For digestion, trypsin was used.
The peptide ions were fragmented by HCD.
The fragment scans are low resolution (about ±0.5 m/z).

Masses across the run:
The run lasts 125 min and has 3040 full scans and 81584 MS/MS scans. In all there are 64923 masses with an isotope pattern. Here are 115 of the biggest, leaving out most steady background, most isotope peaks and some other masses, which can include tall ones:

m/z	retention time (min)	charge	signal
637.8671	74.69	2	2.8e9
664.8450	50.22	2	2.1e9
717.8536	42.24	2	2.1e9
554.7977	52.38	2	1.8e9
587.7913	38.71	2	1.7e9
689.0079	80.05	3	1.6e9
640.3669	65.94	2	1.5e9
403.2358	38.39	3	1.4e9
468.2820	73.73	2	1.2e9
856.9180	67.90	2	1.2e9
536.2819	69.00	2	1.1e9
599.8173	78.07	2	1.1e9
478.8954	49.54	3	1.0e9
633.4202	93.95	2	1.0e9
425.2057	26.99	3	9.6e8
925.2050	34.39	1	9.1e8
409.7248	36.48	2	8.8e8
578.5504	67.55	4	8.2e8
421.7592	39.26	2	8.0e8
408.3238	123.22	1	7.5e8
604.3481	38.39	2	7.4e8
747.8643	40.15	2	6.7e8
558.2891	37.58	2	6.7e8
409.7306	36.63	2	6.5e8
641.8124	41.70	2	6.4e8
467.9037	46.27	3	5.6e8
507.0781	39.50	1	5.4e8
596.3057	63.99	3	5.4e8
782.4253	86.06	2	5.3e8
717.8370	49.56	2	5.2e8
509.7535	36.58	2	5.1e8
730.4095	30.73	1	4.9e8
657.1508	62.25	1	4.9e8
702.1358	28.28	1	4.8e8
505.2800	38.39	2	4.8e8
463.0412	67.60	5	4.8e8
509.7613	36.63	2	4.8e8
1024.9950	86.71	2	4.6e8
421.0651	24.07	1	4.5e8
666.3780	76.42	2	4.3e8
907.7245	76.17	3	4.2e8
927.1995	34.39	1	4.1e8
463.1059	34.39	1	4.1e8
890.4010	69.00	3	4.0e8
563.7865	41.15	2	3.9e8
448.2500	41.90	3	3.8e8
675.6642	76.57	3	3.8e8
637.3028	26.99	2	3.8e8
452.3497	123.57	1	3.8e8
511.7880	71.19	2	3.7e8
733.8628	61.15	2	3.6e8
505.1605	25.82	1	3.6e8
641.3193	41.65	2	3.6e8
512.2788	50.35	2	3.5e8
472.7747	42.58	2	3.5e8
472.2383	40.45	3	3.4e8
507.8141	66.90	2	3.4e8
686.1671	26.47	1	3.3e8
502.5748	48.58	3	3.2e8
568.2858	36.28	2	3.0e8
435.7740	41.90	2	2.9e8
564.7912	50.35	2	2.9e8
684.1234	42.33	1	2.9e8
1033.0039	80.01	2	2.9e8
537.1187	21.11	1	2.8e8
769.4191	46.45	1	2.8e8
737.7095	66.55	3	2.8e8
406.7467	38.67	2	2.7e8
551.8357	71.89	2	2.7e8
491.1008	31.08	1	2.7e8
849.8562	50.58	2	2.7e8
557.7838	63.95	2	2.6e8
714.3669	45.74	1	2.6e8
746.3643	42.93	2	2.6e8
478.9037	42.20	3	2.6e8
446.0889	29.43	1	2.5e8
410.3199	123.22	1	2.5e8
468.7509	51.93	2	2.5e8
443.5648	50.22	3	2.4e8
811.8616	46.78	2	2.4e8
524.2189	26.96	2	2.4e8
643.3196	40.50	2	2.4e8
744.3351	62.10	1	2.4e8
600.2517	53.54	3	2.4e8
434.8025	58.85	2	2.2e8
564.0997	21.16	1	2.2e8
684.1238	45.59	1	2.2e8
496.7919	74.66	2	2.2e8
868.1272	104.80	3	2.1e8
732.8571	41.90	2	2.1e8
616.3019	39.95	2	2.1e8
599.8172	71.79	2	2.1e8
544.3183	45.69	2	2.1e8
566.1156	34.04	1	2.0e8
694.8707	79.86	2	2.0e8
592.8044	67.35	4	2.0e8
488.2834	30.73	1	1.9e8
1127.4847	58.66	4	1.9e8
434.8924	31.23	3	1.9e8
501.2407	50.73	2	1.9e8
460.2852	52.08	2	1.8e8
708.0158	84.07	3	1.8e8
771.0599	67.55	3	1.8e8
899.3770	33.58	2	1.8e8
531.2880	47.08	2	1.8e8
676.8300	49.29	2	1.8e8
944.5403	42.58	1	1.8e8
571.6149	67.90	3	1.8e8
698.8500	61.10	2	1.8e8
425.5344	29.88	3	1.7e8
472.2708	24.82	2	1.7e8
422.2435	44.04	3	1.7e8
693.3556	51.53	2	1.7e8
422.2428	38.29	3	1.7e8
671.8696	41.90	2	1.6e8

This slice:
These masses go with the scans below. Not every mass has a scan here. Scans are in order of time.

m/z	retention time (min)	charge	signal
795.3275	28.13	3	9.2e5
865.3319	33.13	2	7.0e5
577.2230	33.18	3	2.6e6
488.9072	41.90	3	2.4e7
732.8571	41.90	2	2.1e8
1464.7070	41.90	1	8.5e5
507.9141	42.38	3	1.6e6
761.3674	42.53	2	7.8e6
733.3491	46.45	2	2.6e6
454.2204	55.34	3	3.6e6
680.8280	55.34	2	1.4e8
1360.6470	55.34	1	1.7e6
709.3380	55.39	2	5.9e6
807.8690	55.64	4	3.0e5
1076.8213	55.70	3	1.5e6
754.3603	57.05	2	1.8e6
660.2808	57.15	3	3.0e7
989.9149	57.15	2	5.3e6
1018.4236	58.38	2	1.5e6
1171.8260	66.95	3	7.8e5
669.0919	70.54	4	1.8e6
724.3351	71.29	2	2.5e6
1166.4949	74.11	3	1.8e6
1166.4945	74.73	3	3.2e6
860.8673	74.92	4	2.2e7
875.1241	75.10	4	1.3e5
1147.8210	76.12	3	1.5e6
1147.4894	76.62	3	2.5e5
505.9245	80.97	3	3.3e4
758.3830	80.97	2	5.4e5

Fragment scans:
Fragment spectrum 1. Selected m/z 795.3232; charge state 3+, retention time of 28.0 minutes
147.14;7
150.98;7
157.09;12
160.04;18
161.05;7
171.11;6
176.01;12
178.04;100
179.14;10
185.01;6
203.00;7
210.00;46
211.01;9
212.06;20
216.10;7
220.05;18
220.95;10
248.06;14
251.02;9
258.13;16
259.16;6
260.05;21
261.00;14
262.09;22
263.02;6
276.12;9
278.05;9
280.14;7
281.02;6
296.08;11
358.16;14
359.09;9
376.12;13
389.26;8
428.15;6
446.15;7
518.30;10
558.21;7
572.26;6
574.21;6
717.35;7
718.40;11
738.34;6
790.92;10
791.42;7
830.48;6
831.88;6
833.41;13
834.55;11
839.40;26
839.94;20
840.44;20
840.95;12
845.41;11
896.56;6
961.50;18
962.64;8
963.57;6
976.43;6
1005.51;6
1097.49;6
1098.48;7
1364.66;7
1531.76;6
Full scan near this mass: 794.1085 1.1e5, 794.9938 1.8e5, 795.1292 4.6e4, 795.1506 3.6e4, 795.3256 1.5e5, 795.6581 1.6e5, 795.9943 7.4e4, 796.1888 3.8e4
First choice: C[Carbamidomethyl]SQSEN[Deamidated]PSEC[Carbamidomethyl]QDKGEEELEK
Confidence in the match: 75%
Close rivals: C[Carbamidomethyl]SQSENPSEC[Carbamidomethyl]QDKGEEELEK selected as M+1 (prob. 15%)
Fragment matches, assuming the first: y1 = 147.14; a2 = 220.05; b2 = 248.06; y2-H2O = 258.13; y4++ = 260.05; y2 = 276.12; b3-H2O = 358.16; b3 = 376.12; y3 = 389.26; y4 = 518.30; b5-H2O = 574.21; y12-H2O++ = 738.34; y13++ = 790.92; y14-H2O++ = 830.48; y7 = 833.41; y14++ = 839.40; y8 = 961.50; y8 isotope = 962.64; y11 = 1364.66

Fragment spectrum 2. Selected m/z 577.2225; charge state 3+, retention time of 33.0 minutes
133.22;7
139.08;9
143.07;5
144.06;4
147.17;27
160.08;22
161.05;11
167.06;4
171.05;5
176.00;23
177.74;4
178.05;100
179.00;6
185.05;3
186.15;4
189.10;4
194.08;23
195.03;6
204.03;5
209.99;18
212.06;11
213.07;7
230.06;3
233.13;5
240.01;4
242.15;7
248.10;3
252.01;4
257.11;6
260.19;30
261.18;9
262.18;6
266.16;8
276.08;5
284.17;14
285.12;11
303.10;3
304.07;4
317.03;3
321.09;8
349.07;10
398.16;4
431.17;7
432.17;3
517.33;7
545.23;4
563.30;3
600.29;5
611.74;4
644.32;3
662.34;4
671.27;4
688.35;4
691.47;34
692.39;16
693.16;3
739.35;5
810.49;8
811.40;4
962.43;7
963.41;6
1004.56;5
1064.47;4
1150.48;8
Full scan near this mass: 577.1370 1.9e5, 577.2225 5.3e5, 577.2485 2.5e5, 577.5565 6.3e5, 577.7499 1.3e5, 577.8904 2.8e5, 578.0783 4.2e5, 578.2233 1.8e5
First choice: C[Carbamidomethyl]C[Carbamidomethyl]STGC[Carbamidomethyl]GHAC[Carbamidomethyl]FGDIK
Confidence in the match: 90%
Close rivals: none found
Fragment matches: y1 = 147.17; y2 = 260.19; b2-H2O = 303.10; b2 = 321.09; y6 = 739.35; y7 = 810.49; y7 isotope = 811.40; y9 = 1004.56

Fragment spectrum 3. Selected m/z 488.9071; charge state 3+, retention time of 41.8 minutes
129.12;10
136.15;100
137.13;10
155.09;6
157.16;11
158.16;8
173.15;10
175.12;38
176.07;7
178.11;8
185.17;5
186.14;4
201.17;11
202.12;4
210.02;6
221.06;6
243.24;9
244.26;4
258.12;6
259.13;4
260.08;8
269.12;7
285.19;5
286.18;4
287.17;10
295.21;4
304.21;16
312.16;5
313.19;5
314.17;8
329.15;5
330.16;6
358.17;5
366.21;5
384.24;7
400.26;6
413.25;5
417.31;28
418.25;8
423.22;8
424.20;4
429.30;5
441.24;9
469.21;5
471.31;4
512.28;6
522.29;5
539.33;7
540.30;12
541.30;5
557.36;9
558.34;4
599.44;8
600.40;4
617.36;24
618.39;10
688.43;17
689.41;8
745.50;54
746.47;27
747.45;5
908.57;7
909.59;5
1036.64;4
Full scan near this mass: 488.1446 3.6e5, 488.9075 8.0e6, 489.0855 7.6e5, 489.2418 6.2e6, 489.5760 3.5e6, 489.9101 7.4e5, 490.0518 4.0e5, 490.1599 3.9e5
First choice: VGSNAGAYGAEALER
Confidence in the match: 99%
Close rivals: none found
Fragment matches: a2 = 129.12; immonium Y = 136.15; b2 = 157.16; y1 = 175.12; y2-NH3 = 287.17; y2 = 304.21; b4 = 358.17; y3-NH3 = 400.26; y3 = 417.31; y3 isotope = 418.25; b5 = 429.30; y4-NH3 = 471.31; b7-H2O = 539.33; b7-NH3 = 540.30; b7-NH3 isotope = 541.30; b7 = 557.36; b7 isotope = 558.34; y5-H2O = 599.44; y5 = 617.36; y5 isotope = 618.39; y6 = 688.43; y6 isotope = 689.41; y7 = 745.50; y7 isotope = 746.47; y8 = 908.57; y8 isotope = 909.59; y10 = 1036.64

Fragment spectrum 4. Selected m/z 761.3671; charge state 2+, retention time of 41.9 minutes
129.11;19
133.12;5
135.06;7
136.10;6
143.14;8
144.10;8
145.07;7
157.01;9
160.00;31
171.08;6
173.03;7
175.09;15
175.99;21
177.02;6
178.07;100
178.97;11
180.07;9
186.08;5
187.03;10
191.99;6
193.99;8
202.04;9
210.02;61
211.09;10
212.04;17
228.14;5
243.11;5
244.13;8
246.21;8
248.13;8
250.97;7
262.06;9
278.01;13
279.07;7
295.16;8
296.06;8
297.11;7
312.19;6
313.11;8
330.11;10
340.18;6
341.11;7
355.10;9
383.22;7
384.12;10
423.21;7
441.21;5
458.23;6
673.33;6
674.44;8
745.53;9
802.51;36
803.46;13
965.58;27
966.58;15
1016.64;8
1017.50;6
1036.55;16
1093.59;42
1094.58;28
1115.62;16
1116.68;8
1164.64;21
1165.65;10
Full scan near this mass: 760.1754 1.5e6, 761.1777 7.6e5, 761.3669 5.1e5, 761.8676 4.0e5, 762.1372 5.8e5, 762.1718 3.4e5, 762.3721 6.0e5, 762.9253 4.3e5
First choice: VGSNAGAYGAE[Carbamidomethyl]ALER
Confidence in the match: 35%
Close rivals: VGSNAGAYGAEALE[Carbamidomethyl]R (prob. 35%)
Fragment matches, assuming the first: a2 = 129.11; b2 = 157.01; y1 = 175.09; b3 = 244.13; a4 = 330.11; b4-H2O = 340.18; b4-NH3 = 341.11; a6 = 458.23; y5 = 674.44; y6 = 745.53; y7 = 802.51; y7 isotope = 803.46; y8 = 965.58; y8 isotope = 966.58; b11-H2O = 1016.64; y9 = 1036.55; y10 = 1093.59; y10 isotope = 1094.58; y11 = 1164.64; y11 isotope = 1165.65

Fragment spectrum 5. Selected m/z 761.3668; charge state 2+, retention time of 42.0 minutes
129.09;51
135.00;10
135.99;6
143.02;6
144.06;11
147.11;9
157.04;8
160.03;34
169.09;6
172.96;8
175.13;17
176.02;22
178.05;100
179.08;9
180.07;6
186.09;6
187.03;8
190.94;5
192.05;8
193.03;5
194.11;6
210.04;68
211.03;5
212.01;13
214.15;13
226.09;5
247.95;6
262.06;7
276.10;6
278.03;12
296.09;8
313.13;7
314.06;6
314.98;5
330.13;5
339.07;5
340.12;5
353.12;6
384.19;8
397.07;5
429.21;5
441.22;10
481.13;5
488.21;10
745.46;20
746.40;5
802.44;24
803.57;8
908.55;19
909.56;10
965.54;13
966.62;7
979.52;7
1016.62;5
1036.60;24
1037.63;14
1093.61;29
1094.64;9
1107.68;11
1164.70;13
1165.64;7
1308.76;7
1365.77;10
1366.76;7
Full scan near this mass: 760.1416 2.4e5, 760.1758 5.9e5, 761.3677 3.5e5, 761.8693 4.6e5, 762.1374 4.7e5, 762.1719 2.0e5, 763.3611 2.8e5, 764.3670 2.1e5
Relative to scan 3, this peptide measures about 57.02 Da heavier. The peaks in common include that scan's b5 and y1. Moved by the same mass: scan 3's y6 to 745.46, y7 to 802.44, y8 to 965.54, y10 to 1093.61.
First choice: VGSNAGAYGAE[Carbamidomethyl]ALER
Confidence in the match: 65%
Close rivals: VGSNAGAYGAEALE[Carbamidomethyl]R (prob. 5%)
Fragment matches, assuming the first: a2 = 129.09; y1 = 175.13; b3-H2O = 226.09; b4-H2O = 340.12; b5 = 429.21; y4 = 488.21; y6 = 745.46; y6 isotope = 746.40; y7 = 802.44; y7 isotope = 803.57; y8 = 965.54; y8 isotope = 966.62; b11-H2O = 1016.62; y9 = 1036.60; y9 isotope = 1037.63; y10 = 1093.61; y10 isotope = 1094.64; y11 = 1164.70; y11 isotope = 1165.64; y13 = 1365.77; y13 isotope = 1366.76

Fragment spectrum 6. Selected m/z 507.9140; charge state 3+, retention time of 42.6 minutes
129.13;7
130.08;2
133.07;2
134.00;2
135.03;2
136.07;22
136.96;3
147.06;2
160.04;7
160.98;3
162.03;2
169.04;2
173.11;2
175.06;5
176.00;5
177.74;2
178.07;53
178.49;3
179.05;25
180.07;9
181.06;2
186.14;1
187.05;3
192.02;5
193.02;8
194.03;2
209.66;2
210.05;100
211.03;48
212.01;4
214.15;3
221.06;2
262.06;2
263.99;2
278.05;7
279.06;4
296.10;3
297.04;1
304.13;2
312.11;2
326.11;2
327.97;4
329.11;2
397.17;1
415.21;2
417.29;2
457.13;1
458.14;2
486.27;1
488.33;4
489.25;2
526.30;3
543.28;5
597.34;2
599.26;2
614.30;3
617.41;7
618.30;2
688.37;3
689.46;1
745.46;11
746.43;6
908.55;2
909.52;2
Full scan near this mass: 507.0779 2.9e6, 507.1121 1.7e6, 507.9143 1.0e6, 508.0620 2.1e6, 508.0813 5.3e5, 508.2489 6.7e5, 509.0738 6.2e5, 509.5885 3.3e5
Relative to scan 3, this peptide measures about 57.02 Da heavier. Recurring here: that scan's y1, y5, y6 and y7. Shifted by that mass: that scan's b2 to 214.15, b7 to 614.30.
First choice: [Carbamidomethyl]-VGSNAGAYGAEALER
Confidence in the match: 75%
Close rivals: none found
Fragment matches: a1 = 129.13; immonium Y = 136.07; y1 = 175.06; b2 = 214.15; y4 = 488.33; b6-NH3 = 526.30; b6 = 543.28; b7 = 614.30; y5 = 617.41; y5 isotope = 618.30; y6 = 688.37; y6 isotope = 689.46; y7 = 745.46; y7 isotope = 746.43

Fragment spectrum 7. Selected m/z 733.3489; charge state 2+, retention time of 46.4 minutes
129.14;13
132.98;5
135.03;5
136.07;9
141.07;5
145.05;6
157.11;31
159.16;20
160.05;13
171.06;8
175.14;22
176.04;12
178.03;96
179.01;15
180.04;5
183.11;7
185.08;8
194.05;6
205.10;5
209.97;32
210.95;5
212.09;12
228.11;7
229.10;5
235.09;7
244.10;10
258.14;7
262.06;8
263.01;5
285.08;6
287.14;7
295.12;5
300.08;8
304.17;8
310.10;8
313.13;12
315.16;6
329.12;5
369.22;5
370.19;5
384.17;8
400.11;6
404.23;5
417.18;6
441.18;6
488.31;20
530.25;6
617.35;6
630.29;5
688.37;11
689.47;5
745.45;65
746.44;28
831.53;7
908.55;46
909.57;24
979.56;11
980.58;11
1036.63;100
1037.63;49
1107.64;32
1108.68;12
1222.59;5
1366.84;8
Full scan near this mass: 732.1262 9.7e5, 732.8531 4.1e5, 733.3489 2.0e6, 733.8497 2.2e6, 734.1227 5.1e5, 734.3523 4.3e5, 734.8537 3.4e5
Relative to scan 3, the neutral mass is about 0.98 Da heavier. Recurring here: that scan's y1, y2, y3, y5, y6, y7, y8 and y10.
First choice: VGSN[Deamidated]AGAYGAEALER
Confidence in the match: 98%
Close rivals: none found
Fragment matches: a2 = 129.14; immonium Y = 136.07; b2 = 157.11; y1 = 175.14; b3 = 244.10; y2-NH3 = 287.14; y2 = 304.17; y3 = 417.18; y4 = 488.31; a7 = 530.25; y5 = 617.35; y6 = 688.37; y6 isotope = 689.47; y7 = 745.45; y7 isotope = 746.44; b10-H2O = 831.53; y8 = 908.55; y8 isotope = 909.57; y9 = 979.56; y10 = 1036.63; y10 isotope = 1037.63; y11 = 1107.64; y11 isotope = 1108.68; y12 = 1222.59; y14 = 1366.84

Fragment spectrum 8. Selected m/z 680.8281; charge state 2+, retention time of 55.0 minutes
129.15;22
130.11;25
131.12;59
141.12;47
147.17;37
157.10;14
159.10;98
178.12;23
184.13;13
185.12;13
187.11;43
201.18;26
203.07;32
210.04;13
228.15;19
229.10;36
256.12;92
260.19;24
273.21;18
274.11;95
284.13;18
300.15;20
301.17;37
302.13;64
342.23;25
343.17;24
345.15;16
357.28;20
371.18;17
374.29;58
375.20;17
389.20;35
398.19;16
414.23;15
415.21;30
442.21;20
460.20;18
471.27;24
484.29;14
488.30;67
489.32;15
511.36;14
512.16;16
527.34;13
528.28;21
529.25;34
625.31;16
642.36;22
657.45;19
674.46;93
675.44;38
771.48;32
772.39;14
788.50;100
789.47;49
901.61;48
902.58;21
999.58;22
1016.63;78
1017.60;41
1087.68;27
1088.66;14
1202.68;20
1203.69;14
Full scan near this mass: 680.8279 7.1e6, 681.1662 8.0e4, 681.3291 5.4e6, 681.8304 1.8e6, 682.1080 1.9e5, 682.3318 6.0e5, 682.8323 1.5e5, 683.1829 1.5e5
First choice: ASDADLNWNNLK
Confidence in the match: 99%
Close rivals: none found
Fragment matches: y1-H2O = 129.15; y1-NH3 = 130.11; a2 = 131.12; b2-H2O = 141.12; y1 = 147.17; b3-H2O = 256.12; y2 = 260.19; b3 = 274.11; b4 = 345.15; y3-NH3 = 357.28; y3 = 374.29; y3 isotope = 375.20; b5-H2O = 442.21; b5 = 460.20; y4-NH3 = 471.27; y4 = 488.30; y4 isotope = 489.32; y5-NH3 = 657.45; y5 = 674.46; y5 isotope = 675.44; y6 = 788.50; y6 isotope = 789.47; y7 = 901.61; y7 isotope = 902.58; y8-NH3 = 999.58; y8 = 1016.63; y8 isotope = 1017.60; y9 = 1087.68; y9 isotope = 1088.66; y10 = 1202.68; y10 isotope = 1203.69

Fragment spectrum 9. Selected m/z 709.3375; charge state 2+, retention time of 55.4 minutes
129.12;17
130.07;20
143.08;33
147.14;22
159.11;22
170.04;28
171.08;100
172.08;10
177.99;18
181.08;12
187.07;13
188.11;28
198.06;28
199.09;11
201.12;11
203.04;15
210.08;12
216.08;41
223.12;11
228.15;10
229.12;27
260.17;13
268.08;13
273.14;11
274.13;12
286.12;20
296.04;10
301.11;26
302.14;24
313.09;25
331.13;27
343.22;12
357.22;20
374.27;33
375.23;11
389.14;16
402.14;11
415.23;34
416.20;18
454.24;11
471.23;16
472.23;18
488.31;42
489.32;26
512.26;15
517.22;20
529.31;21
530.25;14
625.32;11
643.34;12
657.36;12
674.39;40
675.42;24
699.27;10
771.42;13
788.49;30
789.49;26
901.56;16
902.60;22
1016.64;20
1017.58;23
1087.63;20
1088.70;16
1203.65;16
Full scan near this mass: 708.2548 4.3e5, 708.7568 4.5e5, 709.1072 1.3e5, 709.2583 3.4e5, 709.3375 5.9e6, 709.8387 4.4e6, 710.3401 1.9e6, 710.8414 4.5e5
Against scan 8, this peptide measures about 57.02 Da heavier. The peaks in common include that scan's y2, y3, y4, y5, y6, y7, y8 and y9. Shifted by that mass: that scan's b3 to 331.13, b4 to 402.14, b5 to 517.22.
First choice: [Carbamidomethyl]-ASDADLNWNNLK
Confidence in the match: 80%
Close rivals: none found
Fragment matches: b1 = 129.12; y1-NH3 = 130.07; y1 = 147.14; immonium W = 159.11; a2 = 188.11; b2-H2O = 198.06; b2 = 216.08; y2 = 260.17; b3-H2O = 313.09; b3 = 331.13; y3-NH3 = 357.22; y3 = 374.27; y3 isotope = 375.23; b4 = 402.14; y4-NH3 = 471.23; y4 = 488.31; b5 = 517.22; y5-NH3 = 657.36; y5 = 674.39; y6-NH3 = 771.42; y6 = 788.49; y7 = 901.56; y8 = 1016.64; y9 = 1087.63; y9 isotope = 1088.70

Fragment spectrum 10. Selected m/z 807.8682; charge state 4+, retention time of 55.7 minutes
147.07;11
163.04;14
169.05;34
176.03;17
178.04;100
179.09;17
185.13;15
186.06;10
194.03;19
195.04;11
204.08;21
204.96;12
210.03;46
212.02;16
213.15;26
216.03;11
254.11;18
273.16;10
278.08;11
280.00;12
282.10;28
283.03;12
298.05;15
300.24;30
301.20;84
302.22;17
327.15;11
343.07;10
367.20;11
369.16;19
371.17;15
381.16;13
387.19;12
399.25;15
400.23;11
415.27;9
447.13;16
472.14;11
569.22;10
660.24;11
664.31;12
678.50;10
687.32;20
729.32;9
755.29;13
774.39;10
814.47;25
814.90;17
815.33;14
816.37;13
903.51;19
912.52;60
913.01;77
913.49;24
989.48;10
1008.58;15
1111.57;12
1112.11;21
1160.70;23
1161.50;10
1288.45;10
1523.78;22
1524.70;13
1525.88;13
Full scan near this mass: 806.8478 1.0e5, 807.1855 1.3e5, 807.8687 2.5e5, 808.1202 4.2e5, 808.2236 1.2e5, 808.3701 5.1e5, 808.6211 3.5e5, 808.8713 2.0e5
First choice: SQGSSC[Carbamidomethyl]ALESPDSVPVGIC[Carbamidomethyl]HGSLSESQGNPGK
Confidence in the match: 99%
Close rivals: none found
Fragment matches: y1 = 147.07; y2 = 204.08; b2 = 216.03; b3 = 273.16; y3 = 301.20; b4-NH3 = 343.07; y4 = 415.27; b5 = 447.13; y5 = 472.14; b7-H2O = 660.24; y7 = 687.32; y14++ = 729.32; b8-NH3 = 774.39; y16++ = 814.47; y9 = 903.51; y18++ = 912.52; b10-H2O = 989.48; y22++ = 1111.57; y12 = 1160.70; b13-H2O = 1288.45

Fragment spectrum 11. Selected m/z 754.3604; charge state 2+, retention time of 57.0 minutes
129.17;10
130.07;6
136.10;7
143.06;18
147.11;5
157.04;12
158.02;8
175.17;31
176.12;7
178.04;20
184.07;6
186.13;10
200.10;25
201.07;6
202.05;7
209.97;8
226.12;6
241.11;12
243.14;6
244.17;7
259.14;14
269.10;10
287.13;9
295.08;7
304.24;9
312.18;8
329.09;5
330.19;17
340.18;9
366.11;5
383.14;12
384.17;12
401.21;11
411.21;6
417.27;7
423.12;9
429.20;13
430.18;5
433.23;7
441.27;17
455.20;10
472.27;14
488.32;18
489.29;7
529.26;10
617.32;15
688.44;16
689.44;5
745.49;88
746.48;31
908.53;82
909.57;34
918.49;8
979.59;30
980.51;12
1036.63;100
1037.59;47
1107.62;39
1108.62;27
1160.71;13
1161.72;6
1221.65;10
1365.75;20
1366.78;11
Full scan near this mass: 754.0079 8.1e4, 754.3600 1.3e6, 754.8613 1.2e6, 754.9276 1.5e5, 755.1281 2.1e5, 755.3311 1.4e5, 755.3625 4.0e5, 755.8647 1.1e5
Compared with scan 3, the neutral mass is about 43.01 Da heavier. The peaks in common include scan 3's y1, y2, y3, y5, y6, y8 and y10. Shifted by that mass: scan 3's b2 to 200.10, b4 to 401.21, b5 to 472.27.
First choice: [Carbamyl]-VGSNAGAYGAEALER
Confidence in the match: 85%
Close rivals: none found
Fragment matches: immonium Y = 136.10; b1 = 143.06; y1 = 175.17; b2 = 200.10; a3 = 259.14; b3-H2O = 269.10; b3 = 287.13; y2 = 304.24; b4-H2O = 383.14; b4 = 401.21; y3 = 417.27; b5-NH3 = 455.20; b5 = 472.27; y4 = 488.32; y4 isotope = 489.29; b6 = 529.26; y5 = 617.32; y6 = 688.44; y6 isotope = 689.44; y8 = 908.53; y8 isotope = 909.57; y9 = 979.59; y9 isotope = 980.51; y10 = 1036.63; y10 isotope = 1037.59; y11 = 1107.62; y11 isotope = 1108.62; y12 = 1221.65; y14 = 1365.75; y14 isotope = 1366.78

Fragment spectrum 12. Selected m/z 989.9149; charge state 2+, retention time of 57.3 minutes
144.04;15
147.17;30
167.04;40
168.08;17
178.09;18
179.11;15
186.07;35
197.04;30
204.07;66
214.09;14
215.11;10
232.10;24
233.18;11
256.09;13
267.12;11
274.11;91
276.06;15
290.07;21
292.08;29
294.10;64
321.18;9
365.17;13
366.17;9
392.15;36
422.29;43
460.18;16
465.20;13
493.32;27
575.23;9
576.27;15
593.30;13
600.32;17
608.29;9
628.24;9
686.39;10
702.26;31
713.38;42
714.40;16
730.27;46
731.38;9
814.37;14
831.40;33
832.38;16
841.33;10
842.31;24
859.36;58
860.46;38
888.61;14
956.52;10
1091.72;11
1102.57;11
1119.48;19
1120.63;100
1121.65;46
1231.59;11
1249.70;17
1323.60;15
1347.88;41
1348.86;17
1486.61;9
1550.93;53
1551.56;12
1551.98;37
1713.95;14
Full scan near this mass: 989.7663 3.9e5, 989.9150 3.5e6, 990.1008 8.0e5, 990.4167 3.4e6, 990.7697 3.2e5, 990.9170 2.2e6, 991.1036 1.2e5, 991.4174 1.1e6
First choice: C[Carbamidomethyl]AC[Carbamidomethyl]SNHEPYFGYAGAFK
Confidence in the match: 99%
Close rivals: none found
Fragment matches: y1 = 147.17; a2 = 204.07; b2-H2O = 214.09; b2 = 232.10; y2 = 294.10; y3 = 365.17; b3 = 392.15; y4 = 422.29; y5 = 493.32; b5-H2O = 575.23; b5-NH3 = 576.27; b5 = 593.30; a6 = 702.26; y7 = 713.38; y7 isotope = 714.40; b6 = 730.27; b6 isotope = 731.38; b7-H2O = 841.33; b7-NH3 = 842.31; b7 = 859.36; y8 = 860.46; b8 = 956.52; b9 = 1119.48; y10 = 1120.63; y10 isotope = 1121.65; y11-H2O = 1231.59; y11 = 1249.70; b11 = 1323.60; b12 = 1486.61

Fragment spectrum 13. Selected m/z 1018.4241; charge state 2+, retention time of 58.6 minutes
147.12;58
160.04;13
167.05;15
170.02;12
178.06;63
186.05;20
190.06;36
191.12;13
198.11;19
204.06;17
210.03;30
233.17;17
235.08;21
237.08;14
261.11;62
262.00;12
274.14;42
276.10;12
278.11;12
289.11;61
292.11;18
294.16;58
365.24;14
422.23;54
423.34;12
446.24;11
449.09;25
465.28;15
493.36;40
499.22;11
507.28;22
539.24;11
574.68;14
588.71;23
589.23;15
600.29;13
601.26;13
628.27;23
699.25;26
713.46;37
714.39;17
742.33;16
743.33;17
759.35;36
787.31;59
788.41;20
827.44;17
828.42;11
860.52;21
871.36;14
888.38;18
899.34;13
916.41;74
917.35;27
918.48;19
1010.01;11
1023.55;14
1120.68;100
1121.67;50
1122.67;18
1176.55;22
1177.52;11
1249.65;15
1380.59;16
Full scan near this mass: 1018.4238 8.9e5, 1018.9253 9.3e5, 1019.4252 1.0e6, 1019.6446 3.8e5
Compared with scan 12, the neutral mass is about 57.02 Da heavier. The peaks in common include that scan's y2, y3, y4, y5, y7, y8, y10 and y11. Shifted by that mass: that scan's b2 to 289.11, b3 to 449.09, b6 to 787.31, b7 to 916.41, b9 to 1176.55.
First choice: [Carbamidomethyl]-C[Carbamidomethyl]AC[Carbamidomethyl]SNHEPYFGYAGAFK
Confidence in the match: 65%
Close rivals: none found
Fragment matches: y1 = 147.12; a1 = 190.06; a2 = 261.11; y2-H2O = 276.10; b2 = 289.11; y2 = 294.16; y3 = 365.24; y4 = 422.23; y4 isotope = 423.34; b3 = 449.09; y5 = 493.36; b8++ = 507.28; y7 = 713.46; y7 isotope = 714.39; a6 = 759.35; b6 = 787.31; b6 isotope = 788.41; y8 = 860.52; a7 = 888.38; b7-NH3 = 899.34; b7 = 916.41; b7 isotope = 917.35; y9 = 1023.55; y10 = 1120.68; y10 isotope = 1121.67; b9 = 1176.55; b9 isotope = 1177.52; y11 = 1249.65; b11 = 1380.59

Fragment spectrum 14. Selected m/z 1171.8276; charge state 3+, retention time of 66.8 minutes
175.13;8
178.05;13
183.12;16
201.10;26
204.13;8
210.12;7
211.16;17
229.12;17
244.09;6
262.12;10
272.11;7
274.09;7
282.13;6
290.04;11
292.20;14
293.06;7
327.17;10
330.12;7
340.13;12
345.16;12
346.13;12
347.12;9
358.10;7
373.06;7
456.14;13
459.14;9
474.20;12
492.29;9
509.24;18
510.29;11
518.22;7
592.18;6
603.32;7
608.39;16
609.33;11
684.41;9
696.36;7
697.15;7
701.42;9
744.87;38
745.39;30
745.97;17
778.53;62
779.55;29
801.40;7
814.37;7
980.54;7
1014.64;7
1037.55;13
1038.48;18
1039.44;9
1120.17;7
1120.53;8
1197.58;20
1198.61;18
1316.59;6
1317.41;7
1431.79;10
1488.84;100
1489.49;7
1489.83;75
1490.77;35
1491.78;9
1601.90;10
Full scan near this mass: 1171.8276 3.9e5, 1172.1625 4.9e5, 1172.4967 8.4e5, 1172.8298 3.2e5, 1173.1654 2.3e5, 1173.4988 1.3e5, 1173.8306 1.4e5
First choice: EVEC[Carbamidomethyl]TTYSEIC[Carbamidomethyl]TM[Oxidation]EYIPH[Carbamidomethyl]C[Carbamidomethyl]GSDGIVYGNR
Confidence in the match: 80%
Close rivals: EVEC[Carbamidomethyl]TTYSEIC[Carbamidomethyl]TM[Oxidation]EYLPH[Carbamidomethyl]C[Carbamidomethyl]GSDGIVYGNR (prob. 10%)
Fragment matches, assuming the first: y1 = 175.13; a2 = 201.10; b2-H2O = 211.16; b2 = 229.12; y2-NH3 = 272.11; a3 = 330.12; b3-H2O = 340.13; y3 = 346.13; b3 = 358.10; y4-NH3 = 492.29; y4 = 509.24; b4 = 518.22; y5 = 608.39; y12++ = 696.36; y13++ = 744.87; y7 = 778.53; y7 isotope = 779.55; y14++ = 801.40; y9 = 980.54; y10 = 1037.55; y11 = 1197.58; y11 isotope = 1198.61; y13 = 1488.84; y14 = 1601.90

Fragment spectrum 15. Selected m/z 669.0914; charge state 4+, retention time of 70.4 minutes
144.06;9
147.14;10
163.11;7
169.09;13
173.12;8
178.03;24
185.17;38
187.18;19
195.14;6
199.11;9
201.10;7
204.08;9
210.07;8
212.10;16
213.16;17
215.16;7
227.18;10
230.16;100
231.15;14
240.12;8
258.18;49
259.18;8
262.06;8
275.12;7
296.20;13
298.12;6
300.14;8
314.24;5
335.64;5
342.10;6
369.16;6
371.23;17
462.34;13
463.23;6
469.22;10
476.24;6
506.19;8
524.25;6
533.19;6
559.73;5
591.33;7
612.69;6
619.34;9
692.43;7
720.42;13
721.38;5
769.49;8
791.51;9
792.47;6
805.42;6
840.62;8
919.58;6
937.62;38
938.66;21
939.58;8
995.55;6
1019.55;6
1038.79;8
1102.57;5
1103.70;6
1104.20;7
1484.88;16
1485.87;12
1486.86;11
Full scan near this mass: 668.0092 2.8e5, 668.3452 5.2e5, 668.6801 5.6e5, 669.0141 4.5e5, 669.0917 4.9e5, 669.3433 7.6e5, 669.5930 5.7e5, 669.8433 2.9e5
First choice: none found

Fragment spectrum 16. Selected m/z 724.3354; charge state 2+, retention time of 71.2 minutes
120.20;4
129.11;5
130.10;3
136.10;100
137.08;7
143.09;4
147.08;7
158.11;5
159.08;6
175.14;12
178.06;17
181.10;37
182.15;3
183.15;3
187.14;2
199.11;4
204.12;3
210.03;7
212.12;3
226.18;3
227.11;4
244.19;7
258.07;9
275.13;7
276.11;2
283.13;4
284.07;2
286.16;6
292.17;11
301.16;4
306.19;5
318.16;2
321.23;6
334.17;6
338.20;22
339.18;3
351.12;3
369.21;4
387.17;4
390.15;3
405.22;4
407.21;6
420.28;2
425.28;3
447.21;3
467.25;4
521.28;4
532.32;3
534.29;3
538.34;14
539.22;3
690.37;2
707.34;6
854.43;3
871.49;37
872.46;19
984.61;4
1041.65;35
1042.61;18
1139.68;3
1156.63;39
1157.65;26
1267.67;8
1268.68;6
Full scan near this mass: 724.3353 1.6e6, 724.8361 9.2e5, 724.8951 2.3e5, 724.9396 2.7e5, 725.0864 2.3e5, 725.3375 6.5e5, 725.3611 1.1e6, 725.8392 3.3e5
First choice: YQDGIFWAEYR
Confidence in the match: 99%
Close rivals: none found
Fragment matches: immonium F = 120.20; y1-NH3 = 158.11; immonium W = 159.08; y1 = 175.14; b2-NH3 = 275.13; b2 = 292.17; y2-NH3 = 321.23; y2 = 338.20; b3-NH3 = 390.15; b3 = 407.21; b4-NH3 = 447.21; y3 = 467.25; y4 = 538.34; y4 isotope = 539.22; y6-NH3 = 854.43; y6 = 871.49; y6 isotope = 872.46; y7 = 984.61; y8 = 1041.65; y8 isotope = 1042.61; y9 = 1156.63; y9 isotope = 1157.65; y10-NH3 = 1267.67; y10-NH3 isotope = 1268.68

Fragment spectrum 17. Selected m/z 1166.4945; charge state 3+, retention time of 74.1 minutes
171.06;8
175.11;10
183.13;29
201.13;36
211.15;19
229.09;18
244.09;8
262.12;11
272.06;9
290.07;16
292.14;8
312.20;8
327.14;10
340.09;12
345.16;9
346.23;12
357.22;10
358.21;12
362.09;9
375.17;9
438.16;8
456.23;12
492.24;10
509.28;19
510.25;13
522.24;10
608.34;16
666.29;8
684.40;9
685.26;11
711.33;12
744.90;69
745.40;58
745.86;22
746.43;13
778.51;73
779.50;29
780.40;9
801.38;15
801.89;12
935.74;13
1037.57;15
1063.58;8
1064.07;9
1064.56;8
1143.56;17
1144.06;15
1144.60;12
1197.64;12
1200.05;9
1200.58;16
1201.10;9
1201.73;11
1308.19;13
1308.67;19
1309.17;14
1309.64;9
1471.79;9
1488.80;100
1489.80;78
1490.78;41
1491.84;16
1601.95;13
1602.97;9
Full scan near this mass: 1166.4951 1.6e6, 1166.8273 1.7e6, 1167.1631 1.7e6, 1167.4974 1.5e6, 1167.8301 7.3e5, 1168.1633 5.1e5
First choice: EVEC[Carbamidomethyl]TTYSEIC[Carbamidomethyl]TMEYIPH[Carbamidomethyl]C[Carbamidomethyl]GSDGIVYGNR
Confidence in the match: 65%
Close rivals: EVEC[Carbamidomethyl]TTYSEIC[Carbamidomethyl]TMEYLPH[Carbamidomethyl]C[Carbamidomethyl]GSDGIVYGNR (prob. 5%)
Fragment matches, assuming the first: y1 = 175.11; a2 = 201.13; b2-H2O = 211.15; b2 = 229.09; y3 = 346.23; b3 = 358.21; y4-NH3 = 492.24; y4 = 509.28; y5 = 608.34; y13++ = 744.90; y7 = 778.51; y7 isotope = 779.50; y14++ = 801.38; y10 = 1037.57; y18++ = 1063.58; y19++ = 1143.56; y11 = 1197.64; y20++ = 1200.05; y22++ = 1308.19; y13-NH3 = 1471.79; y13 = 1488.80; y13 isotope = 1489.80; y14 = 1601.95; y14 isotope = 1602.97

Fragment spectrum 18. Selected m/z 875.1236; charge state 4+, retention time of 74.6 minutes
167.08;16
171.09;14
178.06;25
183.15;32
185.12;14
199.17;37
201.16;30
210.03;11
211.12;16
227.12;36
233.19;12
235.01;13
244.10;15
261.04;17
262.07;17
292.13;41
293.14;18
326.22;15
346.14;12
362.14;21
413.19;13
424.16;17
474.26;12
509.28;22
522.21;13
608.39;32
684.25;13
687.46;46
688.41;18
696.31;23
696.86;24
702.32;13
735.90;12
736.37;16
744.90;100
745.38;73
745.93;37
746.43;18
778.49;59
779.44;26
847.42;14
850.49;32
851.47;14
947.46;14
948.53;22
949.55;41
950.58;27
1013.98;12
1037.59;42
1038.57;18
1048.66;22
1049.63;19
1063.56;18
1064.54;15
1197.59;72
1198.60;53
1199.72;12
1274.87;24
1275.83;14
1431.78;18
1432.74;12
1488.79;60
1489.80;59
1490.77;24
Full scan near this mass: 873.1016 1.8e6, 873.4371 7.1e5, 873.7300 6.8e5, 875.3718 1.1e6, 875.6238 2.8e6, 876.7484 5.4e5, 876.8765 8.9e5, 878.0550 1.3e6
First choice: EVEC[Carbamidomethyl]TTYSEIC[Carbamidomethyl]TMEYIPH[Carbamidomethyl]C[Carbamidomethyl]GSDGIVYGNR
Confidence in the match: 35%
Close rivals: none found
Fragment matches: a2 = 201.16; b2-H2O = 211.12; y3 = 346.14; y4 = 509.28; y5 = 608.39; y12++ = 696.31; b6-H2O = 702.32; y13++ = 744.90; y7 = 778.49; y7 isotope = 779.44; y16++ = 947.46; y10 = 1037.59; y10 isotope = 1038.57; y18++ = 1063.56; y11 = 1197.59; y11 isotope = 1198.60; y13 = 1488.79; y13 isotope = 1489.80

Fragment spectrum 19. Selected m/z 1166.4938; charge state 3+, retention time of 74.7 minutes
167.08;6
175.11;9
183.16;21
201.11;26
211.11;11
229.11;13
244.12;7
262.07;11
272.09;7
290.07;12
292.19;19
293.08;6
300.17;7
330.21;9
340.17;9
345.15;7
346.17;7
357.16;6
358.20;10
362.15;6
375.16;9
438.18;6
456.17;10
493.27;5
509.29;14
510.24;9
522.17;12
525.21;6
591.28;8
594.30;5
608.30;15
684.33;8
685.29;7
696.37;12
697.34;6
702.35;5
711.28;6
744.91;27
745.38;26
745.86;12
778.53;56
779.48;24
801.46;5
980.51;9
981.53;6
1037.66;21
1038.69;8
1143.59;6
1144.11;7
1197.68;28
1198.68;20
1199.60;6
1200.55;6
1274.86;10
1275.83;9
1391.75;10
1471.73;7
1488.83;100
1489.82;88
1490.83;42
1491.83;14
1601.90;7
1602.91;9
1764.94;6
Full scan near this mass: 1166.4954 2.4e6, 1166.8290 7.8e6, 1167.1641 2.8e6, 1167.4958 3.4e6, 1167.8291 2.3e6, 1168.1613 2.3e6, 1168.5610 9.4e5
First choice: EVEC[Carbamidomethyl]TTYSEIC[Carbamidomethyl]TMEYIPH[Carbamidomethyl]C[Carbamidomethyl]GSDGIVYGNR
Confidence in the match: 65%
Close rivals: EVEC[Carbamidomethyl]TTYSEIC[Carbamidomethyl]TMEYLPH[Carbamidomethyl]C[Carbamidomethyl]GSDGIVYGNR (prob. 5%)
Fragment matches, assuming the first: y1 = 175.11; a2 = 201.11; b2-H2O = 211.11; b2 = 229.11; y2-NH3 = 272.09; a3 = 330.21; b3-H2O = 340.17; y3 = 346.17; b3 = 358.20; y4 = 509.29; y5 = 608.30; y12++ = 696.37; b6-H2O = 702.35; y13++ = 744.91; y7 = 778.53; y7 isotope = 779.48; y14++ = 801.46; y9 = 980.51; y9 isotope = 981.53; y10 = 1037.66; y10 isotope = 1038.69; y19++ = 1143.59; y11 = 1197.68; y11 isotope = 1198.68; y12 = 1391.75; y13-NH3 = 1471.73; y13 = 1488.83; y13 isotope = 1489.82; y14 = 1601.90; y15 = 1764.94

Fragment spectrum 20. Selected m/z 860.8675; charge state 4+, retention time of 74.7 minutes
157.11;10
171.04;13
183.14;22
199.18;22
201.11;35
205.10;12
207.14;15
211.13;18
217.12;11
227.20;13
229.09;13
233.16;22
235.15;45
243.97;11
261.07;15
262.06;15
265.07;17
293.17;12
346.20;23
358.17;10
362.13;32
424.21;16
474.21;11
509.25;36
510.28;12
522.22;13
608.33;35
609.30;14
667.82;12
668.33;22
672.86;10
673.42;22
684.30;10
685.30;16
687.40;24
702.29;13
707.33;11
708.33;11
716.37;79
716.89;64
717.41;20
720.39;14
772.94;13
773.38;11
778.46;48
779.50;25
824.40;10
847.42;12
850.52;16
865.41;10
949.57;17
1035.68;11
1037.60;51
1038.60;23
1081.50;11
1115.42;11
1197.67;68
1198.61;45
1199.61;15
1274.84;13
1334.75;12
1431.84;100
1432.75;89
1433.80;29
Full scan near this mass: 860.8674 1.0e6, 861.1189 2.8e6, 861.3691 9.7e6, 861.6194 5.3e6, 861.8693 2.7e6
First choice: EVEC[Carbamidomethyl]TTYSEIC[Carbamidomethyl]TMEYIPHC[Carbamidomethyl]GSDGIVYGNR
Confidence in the match: 99%
Close rivals: none found
Fragment matches: y1-H2O = 157.11; a2 = 201.11; b2-H2O = 211.13; b2 = 229.09; y3 = 346.20; b3 = 358.17; y4 = 509.25; y4 isotope = 510.28; y5 = 608.33; y5 isotope = 609.30; y12++ = 667.82; b6-H2O = 702.29; y13++ = 716.37; b6 = 720.39; y14++ = 772.94; y7 = 778.46; y7 isotope = 779.50; b7-H2O = 865.41; y10 = 1037.60; y10 isotope = 1038.60; b9-H2O = 1081.50; y19++ = 1115.42; y11 = 1197.67; y11 isotope = 1198.61; b21++ = 1274.84; y12 = 1334.75; y13 = 1431.84; y13 isotope = 1432.75

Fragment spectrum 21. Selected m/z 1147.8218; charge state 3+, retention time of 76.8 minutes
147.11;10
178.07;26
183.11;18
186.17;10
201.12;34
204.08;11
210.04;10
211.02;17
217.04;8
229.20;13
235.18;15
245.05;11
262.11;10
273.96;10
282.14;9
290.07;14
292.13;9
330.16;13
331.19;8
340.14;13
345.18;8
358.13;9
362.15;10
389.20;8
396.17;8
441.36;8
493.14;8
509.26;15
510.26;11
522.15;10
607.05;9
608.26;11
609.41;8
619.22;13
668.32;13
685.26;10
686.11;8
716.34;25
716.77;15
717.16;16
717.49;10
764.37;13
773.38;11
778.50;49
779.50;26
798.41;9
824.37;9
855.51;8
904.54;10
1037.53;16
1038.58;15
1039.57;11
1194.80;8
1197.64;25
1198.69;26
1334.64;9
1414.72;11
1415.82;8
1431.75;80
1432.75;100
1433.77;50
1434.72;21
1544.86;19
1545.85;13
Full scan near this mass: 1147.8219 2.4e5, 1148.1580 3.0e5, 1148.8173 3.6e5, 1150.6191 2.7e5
Compared with scan 20, the neutral mass is about 1.00 Da heavier. Recurring here: that scan's b2, b3 and y14++.
First choice: EVEC[Carbamidomethyl]TTYSEIC[Carbamidomethyl]TMEYIPHC[Carbamidomethyl]GSDGIVYGN[Deamidated]R
Confidence in the match: 55%
Close rivals: EVEC[Carbamidomethyl]TTYSEIC[Carbamidomethyl]TMEYLPHC[Carbamidomethyl]GSDGIVYGNR selected as M+1 (prob. 25%); EVEC[Carbamidomethyl]TTYSEIC[Carbamidomethyl]TMEYLPHC[Carbamidomethyl]GSDGIVYGN[Deamidated]R (prob. 5%)
Fragment matches, assuming the first: a2 = 201.12; b2 = 229.20; y2 = 290.07; a3 or y3-NH3 = 330.16; b3-H2O = 340.14; b3 = 358.13; y4-NH3 = 493.14; b5 = 619.22; y12++ = 668.32; y14++ = 773.38; y11 = 1198.69; y13-H2O = 1414.72; y13-H2O isotope = 1415.82; y13 = 1432.75; y13 isotope = 1433.77

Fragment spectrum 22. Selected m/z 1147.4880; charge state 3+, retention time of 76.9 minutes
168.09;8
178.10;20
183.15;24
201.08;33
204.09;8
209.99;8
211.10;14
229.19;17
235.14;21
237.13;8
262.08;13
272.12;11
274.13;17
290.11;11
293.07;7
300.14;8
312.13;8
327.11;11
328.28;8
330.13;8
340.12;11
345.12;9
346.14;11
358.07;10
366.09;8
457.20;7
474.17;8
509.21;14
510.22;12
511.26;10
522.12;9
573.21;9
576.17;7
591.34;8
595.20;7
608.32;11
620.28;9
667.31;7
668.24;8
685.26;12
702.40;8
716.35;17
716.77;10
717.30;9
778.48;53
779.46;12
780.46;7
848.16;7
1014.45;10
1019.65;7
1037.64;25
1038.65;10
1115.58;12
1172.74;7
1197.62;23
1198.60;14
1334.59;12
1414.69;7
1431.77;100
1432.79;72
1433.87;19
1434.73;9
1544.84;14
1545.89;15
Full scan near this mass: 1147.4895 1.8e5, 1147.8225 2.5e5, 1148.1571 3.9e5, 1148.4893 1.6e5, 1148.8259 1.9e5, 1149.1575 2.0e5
Same neutral mass as scan 20, at another charge, but 2 min later. Shared peaks include that scan's y5, y7, y10, y11, y12, y12++, y13 and y13++.
First choice: EVEC[Carbamidomethyl]TTYSEIC[Carbamidomethyl]TMEYIPHC[Carbamidomethyl]GSDGIVYGNR
Confidence in the match: 90%
Close rivals: none found
Fragment matches: a2 = 201.08; b2-H2O = 211.10; b2 = 229.19; y2-NH3 = 272.12; a3 = 330.13; b3-H2O = 340.12; y3 = 346.14; b3 = 358.07; y4 = 509.21; y5 = 608.32; y12++ = 668.24; b6-H2O = 702.40; y13++ = 716.35; y7 = 778.48; y7 isotope = 779.46; y10-H2O = 1019.65; y10 = 1037.64; y10 isotope = 1038.65; y11 = 1197.62; y11 isotope = 1198.60; y12 = 1334.59; y13-NH3 = 1414.69; y13 = 1431.77; y13 isotope = 1432.79; y14 = 1544.84; y14 isotope = 1545.89

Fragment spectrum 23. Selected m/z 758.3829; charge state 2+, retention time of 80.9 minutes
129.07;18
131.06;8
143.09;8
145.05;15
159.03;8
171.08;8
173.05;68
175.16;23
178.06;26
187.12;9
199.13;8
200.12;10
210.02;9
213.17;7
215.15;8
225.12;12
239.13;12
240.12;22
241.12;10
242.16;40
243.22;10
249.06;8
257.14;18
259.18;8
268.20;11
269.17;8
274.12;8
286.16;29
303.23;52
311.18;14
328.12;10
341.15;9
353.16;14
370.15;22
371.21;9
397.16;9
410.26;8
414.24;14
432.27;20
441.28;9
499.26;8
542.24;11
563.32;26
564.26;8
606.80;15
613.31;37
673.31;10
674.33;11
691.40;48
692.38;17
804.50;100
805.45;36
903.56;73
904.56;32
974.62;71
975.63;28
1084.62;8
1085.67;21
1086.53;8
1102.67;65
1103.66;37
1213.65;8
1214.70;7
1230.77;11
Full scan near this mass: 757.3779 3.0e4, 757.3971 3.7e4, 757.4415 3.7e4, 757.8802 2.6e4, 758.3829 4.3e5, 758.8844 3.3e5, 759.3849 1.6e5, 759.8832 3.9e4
First choice: [Carbamyl]-ELQQAVLQMEQR
Confidence in the match: 90%
Close rivals: none found
Fragment matches: a1 = 145.05; b1 = 173.05; y1 = 175.16; b2-H2O = 268.20; b2 = 286.16; y2 = 303.23; b3-NH3 = 397.16; b3 = 414.24; y3 = 432.27; b4 = 542.24; y4 = 563.32; y4 isotope = 564.26; b5 = 613.31; y5-H2O = 673.31; y5-NH3 = 674.33; y5 = 691.40; y5 isotope = 692.38; y6 = 804.50; y6 isotope = 805.45; y7 = 903.56; y7 isotope = 904.56; y8 = 974.62; y8 isotope = 975.63; b9 = 1084.62; y9 = 1102.67; y9 isotope = 1103.66; b10 = 1213.65; b10 isotope = 1214.70; y10 = 1230.77

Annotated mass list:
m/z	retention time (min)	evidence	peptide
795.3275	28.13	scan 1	C[Carbamidomethyl]SQSEN[Deamidated]PSEC[Carbamidomethyl]QDKGEEELEK (modification uncertain)
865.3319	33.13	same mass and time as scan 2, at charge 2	C[Carbamidomethyl]C[Carbamidomethyl]STGC[Carbamidomethyl]GHAC[Carbamidomethyl]FGDIK
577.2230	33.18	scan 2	C[Carbamidomethyl]C[Carbamidomethyl]STGC[Carbamidomethyl]GHAC[Carbamidomethyl]FGDIK
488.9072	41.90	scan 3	VGSNAGAYGAEALER
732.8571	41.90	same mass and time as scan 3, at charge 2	VGSNAGAYGAEALER
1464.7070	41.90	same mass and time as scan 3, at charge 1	VGSNAGAYGAEALER
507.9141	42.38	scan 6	[Carbamidomethyl]-VGSNAGAYGAEALER (uncertain)
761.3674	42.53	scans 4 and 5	VGSNAGAYGAE[Carbamidomethyl]ALER (uncertain)
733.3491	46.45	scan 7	VGSN[Deamidated]AGAYGAEALER
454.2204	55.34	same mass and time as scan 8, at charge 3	ASDADLNWNNLK
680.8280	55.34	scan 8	ASDADLNWNNLK
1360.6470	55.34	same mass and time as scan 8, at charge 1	ASDADLNWNNLK
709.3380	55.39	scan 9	[Carbamidomethyl]-ASDADLNWNNLK (uncertain)
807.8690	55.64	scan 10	SQGSSC[Carbamidomethyl]ALESPDSVPVGIC[Carbamidomethyl]HGSLSESQGNPGK
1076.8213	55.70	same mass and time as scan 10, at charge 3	SQGSSC[Carbamidomethyl]ALESPDSVPVGIC[Carbamidomethyl]HGSLSESQGNPGK
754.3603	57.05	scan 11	[Carbamyl]-VGSNAGAYGAEALER
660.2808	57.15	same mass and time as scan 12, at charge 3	C[Carbamidomethyl]AC[Carbamidomethyl]SNHEPYFGYAGAFK
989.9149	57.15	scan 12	C[Carbamidomethyl]AC[Carbamidomethyl]SNHEPYFGYAGAFK
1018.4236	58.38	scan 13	[Carbamidomethyl]-C[Carbamidomethyl]AC[Carbamidomethyl]SNHEPYFGYAGAFK (uncertain)
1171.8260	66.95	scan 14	EVEC[Carbamidomethyl]TTYSEIC[Carbamidomethyl]TM[Oxidation]EYIPH[Carbamidomethyl]C[Carbamidomethyl]GSDGIVYGNR (I or L uncertain)
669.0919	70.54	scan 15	unassigned
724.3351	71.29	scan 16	YQDGIFWAEYR
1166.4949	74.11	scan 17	EVEC[Carbamidomethyl]TTYSEIC[Carbamidomethyl]TMEYIPH[Carbamidomethyl]C[Carbamidomethyl]GSDGIVYGNR (uncertain)
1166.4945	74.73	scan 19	EVEC[Carbamidomethyl]TTYSEIC[Carbamidomethyl]TMEYIPH[Carbamidomethyl]C[Carbamidomethyl]GSDGIVYGNR (uncertain)
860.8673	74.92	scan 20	EVEC[Carbamidomethyl]TTYSEIC[Carbamidomethyl]TMEYIPHC[Carbamidomethyl]GSDGIVYGNR
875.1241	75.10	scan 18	EVEC[Carbamidomethyl]TTYSEIC[Carbamidomethyl]TMEYIPH[Carbamidomethyl]C[Carbamidomethyl]GSDGIVYGNR (only a guess)
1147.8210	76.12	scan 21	EVEC[Carbamidomethyl]TTYSEIC[Carbamidomethyl]TMEYIPHC[Carbamidomethyl]GSDGIVYGN[Deamidated]R (I or L uncertain)
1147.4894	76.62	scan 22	EVEC[Carbamidomethyl]TTYSEIC[Carbamidomethyl]TMEYIPHC[Carbamidomethyl]GSDGIVYGNR
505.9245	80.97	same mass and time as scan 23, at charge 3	[Carbamyl]-ELQQAVLQMEQR
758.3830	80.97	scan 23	[Carbamyl]-ELQQAVLQMEQR